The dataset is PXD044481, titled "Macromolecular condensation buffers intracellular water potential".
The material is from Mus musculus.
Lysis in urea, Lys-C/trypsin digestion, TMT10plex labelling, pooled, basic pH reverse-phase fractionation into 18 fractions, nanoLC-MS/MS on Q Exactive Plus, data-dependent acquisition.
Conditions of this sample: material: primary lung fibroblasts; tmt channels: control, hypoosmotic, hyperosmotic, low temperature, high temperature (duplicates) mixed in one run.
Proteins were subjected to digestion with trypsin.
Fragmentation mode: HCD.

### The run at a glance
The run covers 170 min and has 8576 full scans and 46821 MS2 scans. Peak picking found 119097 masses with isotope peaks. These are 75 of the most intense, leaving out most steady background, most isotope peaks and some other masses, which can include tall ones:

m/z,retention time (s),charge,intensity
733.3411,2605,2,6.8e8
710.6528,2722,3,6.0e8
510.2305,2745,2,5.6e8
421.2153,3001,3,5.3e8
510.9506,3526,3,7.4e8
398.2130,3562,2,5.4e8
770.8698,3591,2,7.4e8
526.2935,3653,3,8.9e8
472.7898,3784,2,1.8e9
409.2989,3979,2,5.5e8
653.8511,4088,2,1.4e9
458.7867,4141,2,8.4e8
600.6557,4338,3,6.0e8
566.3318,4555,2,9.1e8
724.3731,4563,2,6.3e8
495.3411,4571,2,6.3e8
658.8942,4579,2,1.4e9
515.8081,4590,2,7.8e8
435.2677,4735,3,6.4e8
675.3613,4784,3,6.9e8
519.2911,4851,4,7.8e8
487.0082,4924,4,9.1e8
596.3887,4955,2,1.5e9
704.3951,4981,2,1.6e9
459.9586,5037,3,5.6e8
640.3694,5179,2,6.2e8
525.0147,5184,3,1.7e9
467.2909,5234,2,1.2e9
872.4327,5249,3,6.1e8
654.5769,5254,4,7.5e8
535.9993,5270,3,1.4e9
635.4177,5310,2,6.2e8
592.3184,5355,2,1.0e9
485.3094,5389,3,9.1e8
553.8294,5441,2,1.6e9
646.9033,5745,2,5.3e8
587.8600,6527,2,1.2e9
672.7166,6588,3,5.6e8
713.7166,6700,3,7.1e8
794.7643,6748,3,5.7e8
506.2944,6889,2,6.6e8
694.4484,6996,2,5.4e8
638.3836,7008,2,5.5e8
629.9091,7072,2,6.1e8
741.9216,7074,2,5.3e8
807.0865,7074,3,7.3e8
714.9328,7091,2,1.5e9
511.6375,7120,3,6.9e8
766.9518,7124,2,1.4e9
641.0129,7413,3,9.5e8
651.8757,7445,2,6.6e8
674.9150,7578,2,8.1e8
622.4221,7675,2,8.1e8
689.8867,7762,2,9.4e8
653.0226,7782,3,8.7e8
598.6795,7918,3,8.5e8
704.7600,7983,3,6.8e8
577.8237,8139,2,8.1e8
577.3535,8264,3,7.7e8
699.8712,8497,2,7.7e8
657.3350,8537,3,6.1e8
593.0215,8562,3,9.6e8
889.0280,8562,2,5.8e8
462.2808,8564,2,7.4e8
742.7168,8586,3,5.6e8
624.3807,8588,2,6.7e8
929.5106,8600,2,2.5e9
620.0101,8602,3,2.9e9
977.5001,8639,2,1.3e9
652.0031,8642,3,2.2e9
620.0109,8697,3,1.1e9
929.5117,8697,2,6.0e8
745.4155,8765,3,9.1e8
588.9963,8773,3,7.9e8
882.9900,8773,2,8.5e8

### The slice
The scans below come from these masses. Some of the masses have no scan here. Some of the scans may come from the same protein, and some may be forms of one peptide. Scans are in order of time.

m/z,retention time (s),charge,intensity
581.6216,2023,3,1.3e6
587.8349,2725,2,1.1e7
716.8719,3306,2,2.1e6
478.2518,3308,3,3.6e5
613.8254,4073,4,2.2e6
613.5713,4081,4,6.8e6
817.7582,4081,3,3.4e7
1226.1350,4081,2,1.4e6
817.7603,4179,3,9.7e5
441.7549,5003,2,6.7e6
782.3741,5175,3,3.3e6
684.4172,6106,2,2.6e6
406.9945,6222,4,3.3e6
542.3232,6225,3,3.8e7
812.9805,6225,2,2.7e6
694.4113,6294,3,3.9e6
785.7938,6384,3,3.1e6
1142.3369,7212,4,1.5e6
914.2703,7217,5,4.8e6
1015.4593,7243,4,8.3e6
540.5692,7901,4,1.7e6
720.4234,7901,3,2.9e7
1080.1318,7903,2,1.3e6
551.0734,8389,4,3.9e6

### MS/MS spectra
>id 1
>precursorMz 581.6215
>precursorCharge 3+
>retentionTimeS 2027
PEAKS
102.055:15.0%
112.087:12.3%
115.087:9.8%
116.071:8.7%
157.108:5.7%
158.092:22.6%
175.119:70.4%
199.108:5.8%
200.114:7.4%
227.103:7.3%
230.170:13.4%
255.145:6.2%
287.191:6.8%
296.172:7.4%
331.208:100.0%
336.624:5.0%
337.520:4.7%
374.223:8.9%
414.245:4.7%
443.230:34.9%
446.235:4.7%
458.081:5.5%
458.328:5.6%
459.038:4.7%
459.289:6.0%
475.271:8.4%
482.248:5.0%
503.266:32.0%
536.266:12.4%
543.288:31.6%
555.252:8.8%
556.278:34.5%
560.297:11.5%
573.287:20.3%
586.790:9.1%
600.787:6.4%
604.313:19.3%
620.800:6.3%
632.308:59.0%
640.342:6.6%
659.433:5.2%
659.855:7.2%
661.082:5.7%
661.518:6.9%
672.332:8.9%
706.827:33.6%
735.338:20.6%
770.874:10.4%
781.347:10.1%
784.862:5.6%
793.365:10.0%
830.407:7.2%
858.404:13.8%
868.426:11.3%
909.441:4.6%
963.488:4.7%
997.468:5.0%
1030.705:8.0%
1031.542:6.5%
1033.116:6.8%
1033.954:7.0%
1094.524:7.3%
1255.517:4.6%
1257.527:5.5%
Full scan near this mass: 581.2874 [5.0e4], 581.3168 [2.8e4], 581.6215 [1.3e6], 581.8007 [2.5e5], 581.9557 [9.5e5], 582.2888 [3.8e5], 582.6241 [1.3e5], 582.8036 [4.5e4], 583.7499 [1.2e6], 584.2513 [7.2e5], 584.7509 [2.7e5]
Top candidate: [TMT6plex]-GSEEPEGREPDGVR
Probability correct: 0.99
Peak labels: y3 at 331.208, y1 at 175.119, b4 at 632.308, y8(2+) at 443.230, y10(2+) at 556.278, b11(2+) at 706.827, b3 at 503.266, y5 at 543.288, y1-NH3 at 158.092, b12(2+) at 735.338, a4 at 604.313, immonium E at 102.055, b6 at 858.404, tag ion at 230.170, b8(2+) at 536.266, immonium R-NH3 at 112.087, y8-NH3 at 868.426, b2 at 374.223, y6 at 672.332, a3 at 475.271, internal EP at 227.103, y10-NH3 at 1094.524, a6 at 830.407, b1 at 287.191, b9(2+) at 600.787, y11(2+) at 620.800, internal EP-CO at 199.108, y1-H2O at 157.108, y9-NH3 at 997.468, y4 at 446.235

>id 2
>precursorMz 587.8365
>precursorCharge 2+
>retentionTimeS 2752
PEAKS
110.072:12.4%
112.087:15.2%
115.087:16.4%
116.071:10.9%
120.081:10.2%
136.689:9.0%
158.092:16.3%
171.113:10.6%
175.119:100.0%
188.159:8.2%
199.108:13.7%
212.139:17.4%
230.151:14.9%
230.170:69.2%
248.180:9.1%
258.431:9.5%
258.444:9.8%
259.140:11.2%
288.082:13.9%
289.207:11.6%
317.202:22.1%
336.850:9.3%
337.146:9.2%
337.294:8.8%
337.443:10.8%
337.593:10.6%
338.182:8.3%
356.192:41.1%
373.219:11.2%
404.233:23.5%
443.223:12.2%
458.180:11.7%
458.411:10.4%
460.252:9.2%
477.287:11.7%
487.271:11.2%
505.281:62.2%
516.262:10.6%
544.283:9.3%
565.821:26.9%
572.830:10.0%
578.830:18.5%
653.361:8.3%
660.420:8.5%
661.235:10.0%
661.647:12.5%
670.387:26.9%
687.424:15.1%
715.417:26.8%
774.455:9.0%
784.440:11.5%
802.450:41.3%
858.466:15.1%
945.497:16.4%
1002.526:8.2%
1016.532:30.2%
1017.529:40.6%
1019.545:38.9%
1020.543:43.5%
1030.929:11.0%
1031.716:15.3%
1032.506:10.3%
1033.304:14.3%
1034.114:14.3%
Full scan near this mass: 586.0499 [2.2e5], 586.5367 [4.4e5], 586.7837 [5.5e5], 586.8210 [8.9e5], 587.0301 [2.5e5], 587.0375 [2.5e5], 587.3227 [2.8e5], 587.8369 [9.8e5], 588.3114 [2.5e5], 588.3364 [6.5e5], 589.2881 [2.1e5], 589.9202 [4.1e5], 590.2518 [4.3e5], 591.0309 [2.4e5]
Top candidate: [TMT6plex]-SSTPLSPTR
Probability correct: 0.99
Peak labels: y1 at 175.119, tag ion at 230.170, b3 at 505.281, b6 at 802.450, y3-NH3 at 356.192, y6 at 670.387, b5 at 715.417, b2 at 404.233, b1 at 317.202, precursor-H2O(2+) at 578.830, y1-NH3 at 158.092, immonium R-NH3 at 112.087, a5 at 687.424, y8 at 858.466, internal TP at 199.108, y4-NH3 at 443.223, a3 at 477.287, a1 at 289.207, b6-H2O at 784.440, b3-H2O at 487.271, y3 at 373.219, y2-NH3 at 259.140, internal TP-CO at 171.113, y4 at 460.252, a6 at 774.455, y6-NH3 at 653.361

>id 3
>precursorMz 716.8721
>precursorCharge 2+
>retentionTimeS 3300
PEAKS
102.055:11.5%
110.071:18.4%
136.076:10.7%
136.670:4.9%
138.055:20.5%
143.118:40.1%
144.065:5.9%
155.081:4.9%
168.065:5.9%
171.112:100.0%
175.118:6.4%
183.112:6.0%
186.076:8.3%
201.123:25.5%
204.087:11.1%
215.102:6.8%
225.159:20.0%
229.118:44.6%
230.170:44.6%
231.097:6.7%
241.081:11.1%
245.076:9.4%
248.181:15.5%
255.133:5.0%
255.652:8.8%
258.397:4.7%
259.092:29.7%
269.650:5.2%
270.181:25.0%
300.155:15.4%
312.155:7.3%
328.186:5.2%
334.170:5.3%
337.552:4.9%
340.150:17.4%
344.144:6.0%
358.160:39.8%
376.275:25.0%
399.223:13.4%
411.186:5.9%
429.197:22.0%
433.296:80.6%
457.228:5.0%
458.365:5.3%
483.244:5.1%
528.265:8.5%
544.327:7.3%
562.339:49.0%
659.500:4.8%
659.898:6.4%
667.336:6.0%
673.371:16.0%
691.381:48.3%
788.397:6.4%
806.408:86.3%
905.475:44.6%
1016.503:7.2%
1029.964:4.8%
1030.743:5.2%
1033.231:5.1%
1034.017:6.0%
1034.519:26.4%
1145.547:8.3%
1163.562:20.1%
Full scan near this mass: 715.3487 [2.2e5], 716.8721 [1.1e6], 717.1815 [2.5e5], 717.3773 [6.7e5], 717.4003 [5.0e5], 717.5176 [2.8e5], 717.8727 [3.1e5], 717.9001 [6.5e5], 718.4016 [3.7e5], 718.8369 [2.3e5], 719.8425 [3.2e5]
Top candidate: VAVEEVDEEGK[TMT6plex]
Probability correct: 0.99
Peak labels: b2 at 171.112, y5 at 806.408, y2 at 433.296, y3 at 562.339, y4 at 691.381, internal VE at 229.118, tag ion at 230.170, y6 at 905.475, a2 at 143.118, internal VEE at 358.160, internal EE at 259.092, y7 at 1034.519, internal VE-CO at 201.123, y1 at 376.275, b3 at 270.181, internal AVEE at 429.197, y8 at 1163.562, internal VEE-H2O at 340.150, y4-H2O at 673.371, internal AVE at 300.155, b4 at 399.223, immonium E at 102.055, internal EE-H2O at 241.081, internal DE at 245.076, b5 at 528.265, y8-H2O at 1145.547, y3-H2O at 544.327, y7-H2O at 1016.503, internal VD at 215.102, internal EE-CO at 231.097, y5-H2O at 788.397, internal EVD at 344.144, y10(2+) at 667.336, internal VEEV at 457.228

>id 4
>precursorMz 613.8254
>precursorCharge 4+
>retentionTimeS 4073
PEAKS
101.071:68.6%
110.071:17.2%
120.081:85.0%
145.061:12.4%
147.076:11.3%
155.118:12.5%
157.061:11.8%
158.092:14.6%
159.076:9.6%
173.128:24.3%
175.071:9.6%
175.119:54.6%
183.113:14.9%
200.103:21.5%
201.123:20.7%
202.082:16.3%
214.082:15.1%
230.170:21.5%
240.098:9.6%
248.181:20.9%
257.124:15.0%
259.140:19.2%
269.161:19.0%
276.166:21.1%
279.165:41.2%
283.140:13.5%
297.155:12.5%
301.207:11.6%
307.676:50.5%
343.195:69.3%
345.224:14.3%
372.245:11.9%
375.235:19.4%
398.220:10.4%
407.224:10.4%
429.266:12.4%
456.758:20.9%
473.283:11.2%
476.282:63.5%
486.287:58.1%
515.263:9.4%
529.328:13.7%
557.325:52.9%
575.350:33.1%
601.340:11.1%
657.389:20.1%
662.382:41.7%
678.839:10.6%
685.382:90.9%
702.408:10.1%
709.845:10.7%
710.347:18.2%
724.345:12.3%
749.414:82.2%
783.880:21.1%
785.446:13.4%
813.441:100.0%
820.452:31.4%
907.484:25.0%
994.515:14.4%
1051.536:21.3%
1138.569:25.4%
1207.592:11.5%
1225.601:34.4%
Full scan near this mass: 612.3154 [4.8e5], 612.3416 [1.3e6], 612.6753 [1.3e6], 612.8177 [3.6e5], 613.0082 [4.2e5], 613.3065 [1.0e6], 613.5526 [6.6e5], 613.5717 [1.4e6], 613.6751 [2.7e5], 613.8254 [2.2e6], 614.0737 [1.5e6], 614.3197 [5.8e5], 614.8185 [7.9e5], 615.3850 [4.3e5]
Top candidate: [TMT6plex]-AAGGAGAQVGGSISSGSSASSVTVTR isolated at M+1
Probability correct: 0.90
Peak labels: b8 at 813.441, b7 at 685.382, y7 at 749.414, immonium Q at 101.071, y4 at 476.282, b4 at 486.287, y1 at 175.119, b5 at 557.325, y6 at 662.382, y13 at 1225.601, y5 at 575.350, y8 at 820.452, y12 at 1138.569, y9 at 907.484, internal SI-CO at 173.128, tag ion at 230.170, internal AQ at 200.103, y11 at 1051.536, y2 at 276.166, internal SI at 201.123, a7 at 657.389, y3 at 375.235, y2-NH3 at 259.140, internal GGS at 202.082, internal GAQ at 257.124, internal SI-H2O at 183.113, y1-NH3 at 158.092, y10 at 994.515, a5 at 529.328, a8 at 785.446, internal GS at 145.061, b3 at 429.266, b2 at 372.245, internal SS-H2O at 157.061, b1 at 301.207, y13-H2O at 1207.592, internal SS-CO at 147.076, internal SA at 159.076, internal SS at 175.071

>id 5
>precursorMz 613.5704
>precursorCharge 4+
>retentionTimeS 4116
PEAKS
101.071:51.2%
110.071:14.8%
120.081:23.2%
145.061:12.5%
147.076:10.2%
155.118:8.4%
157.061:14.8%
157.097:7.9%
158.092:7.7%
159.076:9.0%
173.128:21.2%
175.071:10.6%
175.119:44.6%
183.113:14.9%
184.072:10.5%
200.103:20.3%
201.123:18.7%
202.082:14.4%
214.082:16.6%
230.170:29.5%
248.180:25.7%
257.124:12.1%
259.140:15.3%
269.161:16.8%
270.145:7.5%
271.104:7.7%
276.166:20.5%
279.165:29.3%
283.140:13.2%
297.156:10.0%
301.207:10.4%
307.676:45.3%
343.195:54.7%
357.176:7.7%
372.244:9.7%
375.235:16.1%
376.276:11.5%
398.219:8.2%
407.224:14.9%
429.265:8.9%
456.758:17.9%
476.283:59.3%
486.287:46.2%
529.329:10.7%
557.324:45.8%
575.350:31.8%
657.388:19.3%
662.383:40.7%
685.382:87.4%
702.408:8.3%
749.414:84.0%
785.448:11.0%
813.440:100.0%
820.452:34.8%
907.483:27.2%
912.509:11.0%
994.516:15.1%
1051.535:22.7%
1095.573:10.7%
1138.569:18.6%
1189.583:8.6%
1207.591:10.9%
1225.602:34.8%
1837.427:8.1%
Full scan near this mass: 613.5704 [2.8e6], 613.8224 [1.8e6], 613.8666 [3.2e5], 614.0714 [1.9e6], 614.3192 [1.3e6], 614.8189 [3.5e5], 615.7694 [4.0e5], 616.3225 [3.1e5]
Top candidate: [TMT6plex]-AAGGAGAQVGGSISSGSSASSVTVTR
Probability correct: 0.99
Peak labels: b8 at 813.440, b7 at 685.382, y7 at 749.414, y4 at 476.283, immonium Q at 101.071, b4 at 486.287, b5 at 557.324, y1 at 175.119, y6 at 662.383, y8 at 820.452, y13 at 1225.602, y5 at 575.350, tag ion at 230.170, y9 at 907.483, y11 at 1051.535, internal SI-CO at 173.128, y2 at 276.166, internal AQ at 200.103, a7 at 657.388, internal SI at 201.123, y12 at 1138.569, y3 at 375.235, y2-NH3 at 259.140, y10 at 994.516, internal SI-H2O at 183.113, internal SS-H2O at 157.061, internal GGS at 202.082, internal GS at 145.061, internal GAQ at 257.124, b9 at 912.509, a8 at 785.448, y13-H2O at 1207.591, a5 at 529.329, b12-H2O at 1095.573, internal SS at 175.071, internal GGS-H2O at 184.072, b1 at 301.207, internal SS-CO at 147.076, b2 at 372.244, internal SA at 159.076, b3 at 429.265, internal VG at 157.097, y1-NH3 at 158.092

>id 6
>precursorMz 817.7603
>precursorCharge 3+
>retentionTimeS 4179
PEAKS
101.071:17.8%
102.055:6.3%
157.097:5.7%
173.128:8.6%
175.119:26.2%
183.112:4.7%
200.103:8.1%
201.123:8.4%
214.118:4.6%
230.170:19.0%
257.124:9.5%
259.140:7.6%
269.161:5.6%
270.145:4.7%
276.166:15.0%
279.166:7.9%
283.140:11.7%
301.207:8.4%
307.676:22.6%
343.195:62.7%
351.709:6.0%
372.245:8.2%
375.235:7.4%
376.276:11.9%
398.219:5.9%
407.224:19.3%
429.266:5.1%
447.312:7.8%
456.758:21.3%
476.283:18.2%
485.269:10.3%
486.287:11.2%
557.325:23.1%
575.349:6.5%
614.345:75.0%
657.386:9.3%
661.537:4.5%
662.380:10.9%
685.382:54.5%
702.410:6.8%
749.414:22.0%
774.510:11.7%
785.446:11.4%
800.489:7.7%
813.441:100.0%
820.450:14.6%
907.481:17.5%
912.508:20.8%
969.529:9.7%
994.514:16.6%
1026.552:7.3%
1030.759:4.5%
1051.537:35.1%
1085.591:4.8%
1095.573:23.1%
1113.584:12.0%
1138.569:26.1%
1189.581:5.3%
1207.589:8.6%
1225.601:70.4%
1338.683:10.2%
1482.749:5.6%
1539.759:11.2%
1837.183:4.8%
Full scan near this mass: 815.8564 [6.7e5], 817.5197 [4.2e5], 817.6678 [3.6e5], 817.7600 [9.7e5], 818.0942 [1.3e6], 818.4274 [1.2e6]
Same neutral mass as scan 5, at another charge. The peaks in common include that scan's y6, y7, y8, y9, y10, y11, y12 and y13.
Top candidate: [TMT6plex]-AAGGAGAQVGGSISSGSSASSVTVTR
Probability correct: 0.99
Peak labels: b8 at 813.441, b6 at 614.345, y13 at 1225.601, b7 at 685.382, y11 at 1051.537, y1 at 175.119, y12 at 1138.569, b5 at 557.325, b12-H2O at 1095.573, y7 at 749.414, b9 at 912.508, tag ion at 230.170, y4 at 476.283, immonium Q at 101.071, y9 at 907.481, y10 at 994.514, y2 at 276.166, y8 at 820.450, b12 at 1113.584, a8 at 785.446, y17 at 1539.759, b4 at 486.287, y6 at 662.380, y14 at 1338.683, b10 at 969.529, internal GAQ at 257.124, a7 at 657.386, internal SI-CO at 173.128, y13-H2O at 1207.589, b1 at 301.207, internal SI at 201.123, b2 at 372.245, internal AQ at 200.103, y2-NH3 at 259.140, y3 at 375.235, b11 at 1026.552, y5 at 575.349, internal VG at 157.097, y16 at 1482.749, b3 at 429.266, a12 at 1085.591, internal SI-H2O at 183.112, internal VGG at 214.118

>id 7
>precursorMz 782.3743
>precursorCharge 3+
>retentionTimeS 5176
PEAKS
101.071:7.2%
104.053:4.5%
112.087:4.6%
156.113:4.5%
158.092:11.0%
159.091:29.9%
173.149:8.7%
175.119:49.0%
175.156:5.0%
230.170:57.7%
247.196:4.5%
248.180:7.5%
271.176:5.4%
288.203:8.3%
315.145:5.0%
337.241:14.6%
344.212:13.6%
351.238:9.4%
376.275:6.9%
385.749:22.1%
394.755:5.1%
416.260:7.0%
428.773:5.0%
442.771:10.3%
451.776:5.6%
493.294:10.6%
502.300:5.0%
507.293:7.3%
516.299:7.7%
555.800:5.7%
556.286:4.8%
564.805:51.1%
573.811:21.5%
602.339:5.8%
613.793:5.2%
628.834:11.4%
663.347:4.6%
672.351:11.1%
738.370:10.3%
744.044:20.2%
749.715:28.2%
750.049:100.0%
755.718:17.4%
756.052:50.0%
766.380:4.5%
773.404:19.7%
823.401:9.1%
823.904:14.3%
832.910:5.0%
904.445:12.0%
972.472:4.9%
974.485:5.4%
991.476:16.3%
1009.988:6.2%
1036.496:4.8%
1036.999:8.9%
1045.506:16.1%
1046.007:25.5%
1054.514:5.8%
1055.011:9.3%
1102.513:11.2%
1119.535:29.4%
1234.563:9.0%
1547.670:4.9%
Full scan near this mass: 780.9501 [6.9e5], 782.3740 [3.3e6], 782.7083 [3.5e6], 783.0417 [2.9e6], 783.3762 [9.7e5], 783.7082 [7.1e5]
Top candidate: unknown

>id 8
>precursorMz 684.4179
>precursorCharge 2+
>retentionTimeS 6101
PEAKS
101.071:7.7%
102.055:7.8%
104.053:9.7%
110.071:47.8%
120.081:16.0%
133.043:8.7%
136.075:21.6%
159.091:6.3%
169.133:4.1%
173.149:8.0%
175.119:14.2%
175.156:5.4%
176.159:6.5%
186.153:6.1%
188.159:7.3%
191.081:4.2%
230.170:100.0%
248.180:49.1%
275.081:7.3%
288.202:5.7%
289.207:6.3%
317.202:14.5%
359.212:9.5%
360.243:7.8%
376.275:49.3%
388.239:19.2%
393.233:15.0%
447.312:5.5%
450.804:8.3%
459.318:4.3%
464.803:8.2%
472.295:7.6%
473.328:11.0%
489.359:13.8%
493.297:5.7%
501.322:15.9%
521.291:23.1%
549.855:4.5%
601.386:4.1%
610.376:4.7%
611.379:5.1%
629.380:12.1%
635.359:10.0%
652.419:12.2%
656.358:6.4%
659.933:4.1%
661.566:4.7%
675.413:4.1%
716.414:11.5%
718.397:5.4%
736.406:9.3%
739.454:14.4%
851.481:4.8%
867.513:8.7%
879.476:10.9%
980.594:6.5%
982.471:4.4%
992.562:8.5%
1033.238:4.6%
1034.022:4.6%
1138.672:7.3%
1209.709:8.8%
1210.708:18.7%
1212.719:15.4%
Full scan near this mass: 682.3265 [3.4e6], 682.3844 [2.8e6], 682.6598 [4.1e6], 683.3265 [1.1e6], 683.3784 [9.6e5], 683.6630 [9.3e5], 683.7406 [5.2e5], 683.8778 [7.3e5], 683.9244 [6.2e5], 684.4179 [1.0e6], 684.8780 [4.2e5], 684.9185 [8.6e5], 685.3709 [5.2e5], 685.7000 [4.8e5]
Top candidate: [TMT6plex]-SALQSYLK[TMT6plex]
Probability correct: 0.99
Peak labels: tag ion at 230.170, y1 at 376.275, immonium Y at 136.075, b2 at 388.239, b3 at 501.322, b1 at 317.202, y4 at 739.454, y2 at 489.359, y3 at 652.419, b4 at 629.380, b5 at 716.414, a3 at 473.328, b6 at 879.476, y5 at 867.513, b7 at 992.562, a2 at 360.243, immonium Q at 101.071, y6 at 980.594, a1 at 289.207, a6 at 851.481, precursor-H2O(2+) at 675.413, a4 at 601.386

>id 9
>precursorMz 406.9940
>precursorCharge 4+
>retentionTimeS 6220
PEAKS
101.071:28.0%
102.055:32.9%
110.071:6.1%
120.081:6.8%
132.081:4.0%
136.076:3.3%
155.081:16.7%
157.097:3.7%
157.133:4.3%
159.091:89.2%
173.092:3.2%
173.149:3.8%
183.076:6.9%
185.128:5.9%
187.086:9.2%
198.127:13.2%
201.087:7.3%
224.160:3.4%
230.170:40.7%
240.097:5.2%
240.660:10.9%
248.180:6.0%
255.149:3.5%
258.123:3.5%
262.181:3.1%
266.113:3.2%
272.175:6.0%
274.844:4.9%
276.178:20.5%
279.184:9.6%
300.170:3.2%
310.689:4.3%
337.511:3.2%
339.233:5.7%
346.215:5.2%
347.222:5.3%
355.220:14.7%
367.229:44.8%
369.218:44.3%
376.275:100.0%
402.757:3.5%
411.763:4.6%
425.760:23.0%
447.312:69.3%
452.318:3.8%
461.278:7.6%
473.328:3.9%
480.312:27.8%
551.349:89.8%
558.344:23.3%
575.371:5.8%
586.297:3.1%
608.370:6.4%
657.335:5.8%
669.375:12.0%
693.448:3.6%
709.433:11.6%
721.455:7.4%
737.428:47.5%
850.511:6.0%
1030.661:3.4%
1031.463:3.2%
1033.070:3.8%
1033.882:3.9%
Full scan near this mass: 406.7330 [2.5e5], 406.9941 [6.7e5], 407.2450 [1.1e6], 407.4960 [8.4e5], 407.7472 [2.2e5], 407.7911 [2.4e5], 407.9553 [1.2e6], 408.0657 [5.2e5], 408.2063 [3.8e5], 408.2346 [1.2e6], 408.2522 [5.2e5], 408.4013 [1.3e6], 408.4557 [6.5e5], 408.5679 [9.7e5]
Top candidate: [TMT6plex]-HIAWLAEQAK[TMT6plex]
Probability correct: 0.99
Peak labels: y1 at 376.275, b3 at 551.349, immonium W at 159.091, y2 at 447.312, b4 at 737.428, b1 at 367.229, b4(2+) at 369.218, tag ion at 230.170, immonium E at 102.055, immonium Q at 101.071, b2 at 480.312, y3-NH3 at 558.344, b5(2+) at 425.760, b3(2+) at 276.178, a4 at 709.433, b2(2+) at 240.660, b6(2+) at 461.278, internal AE at 201.087, internal AE-H2O at 183.076, immonium H at 110.071, internal WL-CO at 272.175, b5 at 850.511, internal IA at 185.128, y3 at 575.371, a1 at 339.233, internal IA-CO at 157.133, a2 at 452.318, internal AW at 258.123, y2(2+) at 224.160, internal WL at 300.170, internal AE-CO at 173.092

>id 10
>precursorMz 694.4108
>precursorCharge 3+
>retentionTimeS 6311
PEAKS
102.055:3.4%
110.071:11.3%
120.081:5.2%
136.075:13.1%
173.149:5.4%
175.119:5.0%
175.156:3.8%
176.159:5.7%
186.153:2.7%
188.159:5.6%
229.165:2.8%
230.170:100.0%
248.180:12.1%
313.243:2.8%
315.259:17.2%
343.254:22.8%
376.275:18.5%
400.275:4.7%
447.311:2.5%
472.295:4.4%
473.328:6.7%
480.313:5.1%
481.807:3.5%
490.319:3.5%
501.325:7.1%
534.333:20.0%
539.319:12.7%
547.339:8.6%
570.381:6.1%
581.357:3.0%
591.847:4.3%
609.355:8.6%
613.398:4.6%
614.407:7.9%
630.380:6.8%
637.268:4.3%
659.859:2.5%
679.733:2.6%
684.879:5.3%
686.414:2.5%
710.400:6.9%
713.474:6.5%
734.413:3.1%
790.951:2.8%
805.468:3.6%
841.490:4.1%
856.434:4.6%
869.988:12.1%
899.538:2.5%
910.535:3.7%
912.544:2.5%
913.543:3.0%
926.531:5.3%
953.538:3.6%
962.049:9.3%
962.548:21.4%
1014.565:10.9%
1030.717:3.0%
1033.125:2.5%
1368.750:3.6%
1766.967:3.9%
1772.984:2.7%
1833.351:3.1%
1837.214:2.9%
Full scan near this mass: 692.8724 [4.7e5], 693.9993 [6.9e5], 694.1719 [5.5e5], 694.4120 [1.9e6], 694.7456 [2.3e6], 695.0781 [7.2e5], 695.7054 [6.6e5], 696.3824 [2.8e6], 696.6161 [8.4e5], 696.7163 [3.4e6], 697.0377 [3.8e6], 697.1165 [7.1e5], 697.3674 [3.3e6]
Top candidate: [TMT6plex]-IGTLVGEDK[TMT6plex]YGNK[TMT6plex]
Probability correct: 0.99
Peak labels: tag ion at 230.170, b1 at 343.254, y5(2+) at 534.333, y1 at 376.275, a1 at 315.259, immonium Y at 136.075, y12(2+) at 869.988, b8 at 1014.565, y3 at 547.339, b4 at 614.407, b3 at 501.325, y4 at 710.400, a3 at 473.328, b5 at 713.474, y8(2+) at 684.879, b2 at 400.275, y6(2+) at 591.847, y8 at 1368.750, y2 at 490.319, immonium E at 102.055, y9(2+) at 734.413, y10(2+) at 790.951, b7 at 899.538, b9(2+) at 686.414

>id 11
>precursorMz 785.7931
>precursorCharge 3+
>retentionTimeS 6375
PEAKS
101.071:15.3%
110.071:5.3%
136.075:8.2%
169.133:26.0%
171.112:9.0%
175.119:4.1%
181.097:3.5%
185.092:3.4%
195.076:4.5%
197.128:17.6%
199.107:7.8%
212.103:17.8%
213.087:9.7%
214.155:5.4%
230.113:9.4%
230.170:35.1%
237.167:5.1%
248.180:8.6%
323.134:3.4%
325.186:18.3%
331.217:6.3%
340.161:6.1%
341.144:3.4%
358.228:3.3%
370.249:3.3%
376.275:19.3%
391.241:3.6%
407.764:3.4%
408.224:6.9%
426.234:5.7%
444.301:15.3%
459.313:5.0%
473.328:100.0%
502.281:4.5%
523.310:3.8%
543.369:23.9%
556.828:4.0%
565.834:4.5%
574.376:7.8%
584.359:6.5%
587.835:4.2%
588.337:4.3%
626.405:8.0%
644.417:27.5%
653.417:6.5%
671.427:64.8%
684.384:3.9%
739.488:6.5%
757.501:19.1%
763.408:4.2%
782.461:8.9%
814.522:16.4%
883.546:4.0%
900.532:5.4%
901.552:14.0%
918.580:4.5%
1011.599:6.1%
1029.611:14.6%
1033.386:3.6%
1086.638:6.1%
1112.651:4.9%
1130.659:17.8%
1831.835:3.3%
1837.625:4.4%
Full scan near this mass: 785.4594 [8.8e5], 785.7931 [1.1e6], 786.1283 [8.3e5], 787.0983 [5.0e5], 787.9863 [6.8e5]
Top candidate: [TMT6plex]-TLVTLGSQTPVQTQPTPK[TMT6plex] isolated at M+1
Probability correct: 0.98
Peak labels: y2 at 473.328, y4 at 671.427, tag ion at 230.170, b4 at 644.417, internal PV-CO at 169.133, b3 at 543.369, y1 at 376.275, b5 at 757.501, internal PVQ at 325.186, b9 at 1130.659, internal QT-H2O at 212.103, internal PV at 197.128, b6 at 814.522, immonium Q at 101.071, b2 at 444.301, b8 at 1029.611, b7 at 901.552, internal QT at 230.113, internal LG at 171.112, y5-NH3 at 782.461, b4-H2O at 626.405, internal TP at 199.107, y3 at 574.376, y4-H2O at 653.417, b5-H2O at 739.488, b1 at 331.217, b8-H2O at 1011.599, internal QTPV at 426.234, y6 at 900.532, y2(2+) at 237.167, b9-H2O at 1112.651, b7-H2O at 883.546, y5-H2O(2+) at 391.241, internal TP-H2O at 181.097

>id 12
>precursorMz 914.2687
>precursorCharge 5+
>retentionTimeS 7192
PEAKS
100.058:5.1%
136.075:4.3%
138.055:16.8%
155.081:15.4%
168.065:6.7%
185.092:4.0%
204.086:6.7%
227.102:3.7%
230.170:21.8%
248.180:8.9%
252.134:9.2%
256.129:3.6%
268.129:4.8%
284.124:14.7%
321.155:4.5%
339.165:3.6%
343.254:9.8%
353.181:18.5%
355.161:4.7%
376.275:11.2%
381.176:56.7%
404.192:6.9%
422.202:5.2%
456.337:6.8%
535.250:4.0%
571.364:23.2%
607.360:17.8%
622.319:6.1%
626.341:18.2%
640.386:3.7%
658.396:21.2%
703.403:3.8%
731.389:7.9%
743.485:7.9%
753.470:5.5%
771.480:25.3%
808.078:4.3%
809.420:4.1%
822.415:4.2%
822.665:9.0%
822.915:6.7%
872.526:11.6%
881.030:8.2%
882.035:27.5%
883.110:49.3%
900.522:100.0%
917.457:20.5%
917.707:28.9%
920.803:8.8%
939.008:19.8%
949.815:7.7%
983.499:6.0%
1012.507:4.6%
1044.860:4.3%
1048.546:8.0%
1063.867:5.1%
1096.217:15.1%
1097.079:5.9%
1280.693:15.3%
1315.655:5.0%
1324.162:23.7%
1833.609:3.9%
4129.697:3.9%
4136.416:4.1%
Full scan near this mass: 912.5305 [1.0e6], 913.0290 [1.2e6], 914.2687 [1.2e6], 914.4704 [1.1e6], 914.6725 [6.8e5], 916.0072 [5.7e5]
Top candidate: [TMT6plex]-LLDSLEPPGEPGPSTSIPENDTVDGREEK[TMT6plex]PAASDSSGK[TMT6plex] isolated at M+1
Probability correct: 0.95
Peak labels: b6 at 900.522, internal EPPG at 381.176, y21(3+) at 883.110, b5 at 771.480, y21(2+) at 1324.162, b3 at 571.364, tag ion at 230.170, b4 at 658.396, y14(2+) at 939.008, y5-NH3(2+) at 353.181, y14(3+) at 626.341, y4 at 607.360, internal PG at 155.081, b10 at 1280.693, y28(3+) at 1096.217, internal PGE at 284.124, a6 at 872.526, y1 at 376.275, b1 at 343.254, internal PPG at 252.134, y22(3+) at 920.803, y9 at 1048.546, y17(3+) at 731.389, a5 at 743.485, y23(3+) at 949.815, b2 at 456.337, y24(3+) at 983.499, b5-H2O at 753.470, y27(3+) at 1063.867, y21-NH3(2+) at 1315.655, y25(3+) at 1012.507, y26(3+) at 1044.860, y6 at 809.420, internal PPGEPG at 535.250, internal PS at 185.092, y10(2+) at 703.403, internal EP at 227.102, b4-H2O at 640.386, internal PGPS at 339.165

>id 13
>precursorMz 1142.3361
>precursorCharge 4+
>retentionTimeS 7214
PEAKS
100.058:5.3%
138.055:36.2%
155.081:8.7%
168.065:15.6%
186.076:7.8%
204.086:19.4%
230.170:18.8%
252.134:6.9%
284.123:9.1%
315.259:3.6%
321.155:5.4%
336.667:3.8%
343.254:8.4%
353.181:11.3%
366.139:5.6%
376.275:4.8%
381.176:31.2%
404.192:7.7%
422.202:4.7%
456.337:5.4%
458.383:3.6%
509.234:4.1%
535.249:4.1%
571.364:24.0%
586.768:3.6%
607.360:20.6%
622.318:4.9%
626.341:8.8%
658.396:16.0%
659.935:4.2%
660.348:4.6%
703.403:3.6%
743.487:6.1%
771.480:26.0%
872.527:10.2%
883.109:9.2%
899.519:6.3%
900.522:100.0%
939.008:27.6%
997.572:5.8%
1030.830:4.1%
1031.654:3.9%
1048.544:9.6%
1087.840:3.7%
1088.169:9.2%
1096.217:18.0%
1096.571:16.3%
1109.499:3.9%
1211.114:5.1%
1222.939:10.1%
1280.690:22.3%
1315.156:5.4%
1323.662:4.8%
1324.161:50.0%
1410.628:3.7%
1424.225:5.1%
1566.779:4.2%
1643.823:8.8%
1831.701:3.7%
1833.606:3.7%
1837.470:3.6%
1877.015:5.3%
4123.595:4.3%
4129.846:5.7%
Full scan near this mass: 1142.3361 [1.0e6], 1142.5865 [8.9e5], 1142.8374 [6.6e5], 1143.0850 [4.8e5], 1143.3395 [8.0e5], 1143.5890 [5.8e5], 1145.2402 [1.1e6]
Top candidate: [TMT6plex]-LLDSLEPPGEPGPSTSIPENDTVDGREEK[TMT6plex]PAASDSSGK[TMT6plex]
Probability correct: 0.90
Peak labels: b6 at 900.522, y21(2+) at 1324.161, internal EPPG at 381.176, y14(2+) at 939.008, b5 at 771.480, b3 at 571.364, b10 at 1280.690, y4 at 607.360, tag ion at 230.170, y28(3+) at 1096.217, y17(2+) at 1096.571, b4 at 658.396, y5-NH3(2+) at 353.181, a6 at 872.527, y32(3+) at 1222.939, y9 at 1048.544, y21(3+) at 883.109, internal PGE at 284.123, y14(3+) at 626.341, y28(2+) at 1643.823, internal PG at 155.081, b1 at 343.254, internal PPG at 252.134, a5 at 743.487, b7 at 997.572, b2 at 456.337, y21-H2O(2+) at 1315.156, y14 at 1877.015, y23(2+) at 1424.225, y19(2+) at 1211.114, y1 at 376.275, y26(2+) at 1566.779, internal PPGEPG at 535.249, y10(2+) at 703.403, a1 at 315.259

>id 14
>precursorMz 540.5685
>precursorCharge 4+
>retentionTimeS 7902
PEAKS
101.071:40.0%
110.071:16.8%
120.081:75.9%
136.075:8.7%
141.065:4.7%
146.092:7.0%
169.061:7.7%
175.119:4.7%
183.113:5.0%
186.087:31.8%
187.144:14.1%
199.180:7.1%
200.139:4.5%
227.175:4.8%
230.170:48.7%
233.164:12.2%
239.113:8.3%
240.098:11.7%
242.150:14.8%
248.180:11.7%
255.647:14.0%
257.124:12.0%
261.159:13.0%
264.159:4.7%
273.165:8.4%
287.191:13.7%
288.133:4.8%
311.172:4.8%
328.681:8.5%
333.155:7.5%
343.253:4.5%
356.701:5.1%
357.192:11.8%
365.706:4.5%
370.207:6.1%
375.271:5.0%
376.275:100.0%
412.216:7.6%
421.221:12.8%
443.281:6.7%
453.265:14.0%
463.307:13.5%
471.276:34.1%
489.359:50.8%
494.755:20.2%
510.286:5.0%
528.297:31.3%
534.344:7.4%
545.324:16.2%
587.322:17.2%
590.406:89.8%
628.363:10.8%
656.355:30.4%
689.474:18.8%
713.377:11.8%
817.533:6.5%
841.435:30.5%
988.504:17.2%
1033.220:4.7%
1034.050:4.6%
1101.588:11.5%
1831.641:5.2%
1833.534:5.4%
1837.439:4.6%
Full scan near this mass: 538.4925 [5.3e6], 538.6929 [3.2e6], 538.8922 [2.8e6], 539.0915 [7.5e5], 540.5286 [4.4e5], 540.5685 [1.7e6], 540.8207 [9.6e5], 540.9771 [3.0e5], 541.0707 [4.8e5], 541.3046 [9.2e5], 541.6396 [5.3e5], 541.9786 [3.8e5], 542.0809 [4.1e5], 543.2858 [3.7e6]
Top candidate: [TMT6plex]-GPSGQGQFLIQQVTLK[TMT6plex]
Probability correct: 0.99
Peak labels: y1 at 376.275, y3 at 590.406, immonium F at 120.081, y2 at 489.359, tag ion at 230.170, immonium Q at 101.071, b3 at 471.276, internal GQ at 186.087, b4 at 528.297, b7 at 841.435, b5 at 656.355, y4 at 689.474, b8 at 988.504, internal IQ at 242.150, b3-H2O at 453.265, b1 at 287.191, internal FL at 261.159, internal FL-CO at 233.164, internal QQ at 257.124, b6 at 713.377, b9 at 1101.588, a5 at 628.363, internal GQF at 333.155, internal LI-CO at 199.180, a3 at 443.281, y5 at 817.533, internal IQQ at 370.207, b4-H2O at 510.286, internal LI at 227.175

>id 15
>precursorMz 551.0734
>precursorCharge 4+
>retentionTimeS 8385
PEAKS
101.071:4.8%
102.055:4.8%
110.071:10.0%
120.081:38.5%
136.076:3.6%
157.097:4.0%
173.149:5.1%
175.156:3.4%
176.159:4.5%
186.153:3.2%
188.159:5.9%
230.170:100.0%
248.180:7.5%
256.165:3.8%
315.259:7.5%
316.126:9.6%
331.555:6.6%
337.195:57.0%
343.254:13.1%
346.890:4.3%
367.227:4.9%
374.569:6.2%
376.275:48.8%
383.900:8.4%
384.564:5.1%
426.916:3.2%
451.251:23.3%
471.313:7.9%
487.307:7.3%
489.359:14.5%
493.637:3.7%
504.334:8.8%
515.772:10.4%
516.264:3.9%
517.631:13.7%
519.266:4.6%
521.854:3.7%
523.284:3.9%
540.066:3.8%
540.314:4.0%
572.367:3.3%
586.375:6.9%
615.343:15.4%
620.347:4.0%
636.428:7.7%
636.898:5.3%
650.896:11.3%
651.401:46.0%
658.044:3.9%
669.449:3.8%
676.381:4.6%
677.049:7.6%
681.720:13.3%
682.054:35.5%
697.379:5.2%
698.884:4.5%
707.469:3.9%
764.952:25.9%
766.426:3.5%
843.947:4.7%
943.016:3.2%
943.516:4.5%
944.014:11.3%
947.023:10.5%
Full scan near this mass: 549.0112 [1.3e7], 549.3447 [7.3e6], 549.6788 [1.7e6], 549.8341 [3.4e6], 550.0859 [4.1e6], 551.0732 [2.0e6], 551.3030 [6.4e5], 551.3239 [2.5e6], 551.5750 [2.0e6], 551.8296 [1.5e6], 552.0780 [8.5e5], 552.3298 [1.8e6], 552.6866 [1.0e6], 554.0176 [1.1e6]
Top candidate: [TMT6plex]-LQTLK[TMT6plex]EELDFQK[TMT6plex] + a sodium ion in place of a proton (+21.982 Da) (site open)
Probability correct: 0.90
Peak labels: tag ion at 230.170, y1 at 376.275, y3 at 651.401, immonium F at 120.081, y5(2+) at 451.251, b1 at 343.254, b7(2+) at 650.896, y6(2+) at 515.772, y2 at 504.334, b2 at 471.313, a1 at 315.259, y2-NH3 at 487.307, b6(2+) at 586.375, immonium Q at 101.071, immonium E at 102.055, y11(3+) at 620.347, b5(2+) at 521.854

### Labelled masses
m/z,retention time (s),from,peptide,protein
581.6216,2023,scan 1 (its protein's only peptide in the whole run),[TMT6plex]-GSEEPEGREPDGVR,Znf346 (rests on one peptide)
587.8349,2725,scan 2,[TMT6plex]-SSTPLSPTR,Lmna
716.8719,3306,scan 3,VAVEEVDEEGK[TMT6plex],Lmna
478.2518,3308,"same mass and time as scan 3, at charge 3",VAVEEVDEEGK[TMT6plex],Lmna
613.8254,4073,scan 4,[TMT6plex]-AAGGAGAQVGGSISSGSSASSVTVTR isolated at M+1,Lmna
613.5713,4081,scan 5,[TMT6plex]-AAGGAGAQVGGSISSGSSASSVTVTR,Lmna
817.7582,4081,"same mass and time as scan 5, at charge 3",[TMT6plex]-AAGGAGAQVGGSISSGSSASSVTVTR,Lmna
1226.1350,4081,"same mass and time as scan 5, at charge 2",[TMT6plex]-AAGGAGAQVGGSISSGSSASSVTVTR,Lmna
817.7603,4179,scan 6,[TMT6plex]-AAGGAGAQVGGSISSGSSASSVTVTR,Lmna
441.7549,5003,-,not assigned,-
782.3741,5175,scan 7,not assigned,-
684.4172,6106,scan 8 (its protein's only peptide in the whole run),[TMT6plex]-SALQSYLK[TMT6plex],Ttf2 (rests on one peptide)
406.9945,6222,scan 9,[TMT6plex]-HIAWLAEQAK[TMT6plex],Sntb2
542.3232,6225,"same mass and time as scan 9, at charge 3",[TMT6plex]-HIAWLAEQAK[TMT6plex],Sntb2
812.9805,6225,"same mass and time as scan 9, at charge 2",[TMT6plex]-HIAWLAEQAK[TMT6plex],Sntb2
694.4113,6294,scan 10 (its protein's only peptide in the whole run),[TMT6plex]-IGTLVGEDK[TMT6plex]YGNK[TMT6plex],Ndufa12 (rests on one peptide)
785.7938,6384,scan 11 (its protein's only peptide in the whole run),[TMT6plex]-TLVTLGSQTPVQTQPTPK[TMT6plex] isolated at M+1,Znf346 (rests on one peptide)
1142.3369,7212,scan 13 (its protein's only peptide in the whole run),[TMT6plex]-LLDSLEPPGEPGPSTSIPENDTVDGREEK[TMT6plex]PAASDSSGK[TMT6plex],Tfg (rests on one peptide)
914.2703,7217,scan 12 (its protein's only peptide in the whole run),[TMT6plex]-LLDSLEPPGEPGPSTSIPENDTVDGREEK[TMT6plex]PAASDSSGK[TMT6plex] isolated at M+1,Tfg (rests on one peptide)
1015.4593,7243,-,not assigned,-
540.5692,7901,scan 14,[TMT6plex]-GPSGQGQFLIQQVTLK[TMT6plex],Mogs
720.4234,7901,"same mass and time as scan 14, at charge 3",[TMT6plex]-GPSGQGQFLIQQVTLK[TMT6plex],Mogs
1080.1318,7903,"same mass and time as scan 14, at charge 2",[TMT6plex]-GPSGQGQFLIQQVTLK[TMT6plex],Mogs
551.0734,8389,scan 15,"[TMT6plex]-LQTLK[TMT6plex]EELDFQK[TMT6plex] and a sodium ion in place of a proton (+21.982 Da), position not fixed by the fragments",Lmna

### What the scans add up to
- Scans 1 and 11: 2 peptides of Zinc finger protein 346 (Znf346, Q9R0B7). These scans cover residues 22-35 and 270-287 of its 294 residues.
- Scans 2, 3, 4, 5, 6 and 15: 4 peptides of Prelamin-A/C (Lmna, P48678). These scans cover residues 17-25, 197-208, 440-450 and 600-625 of its 665 residues.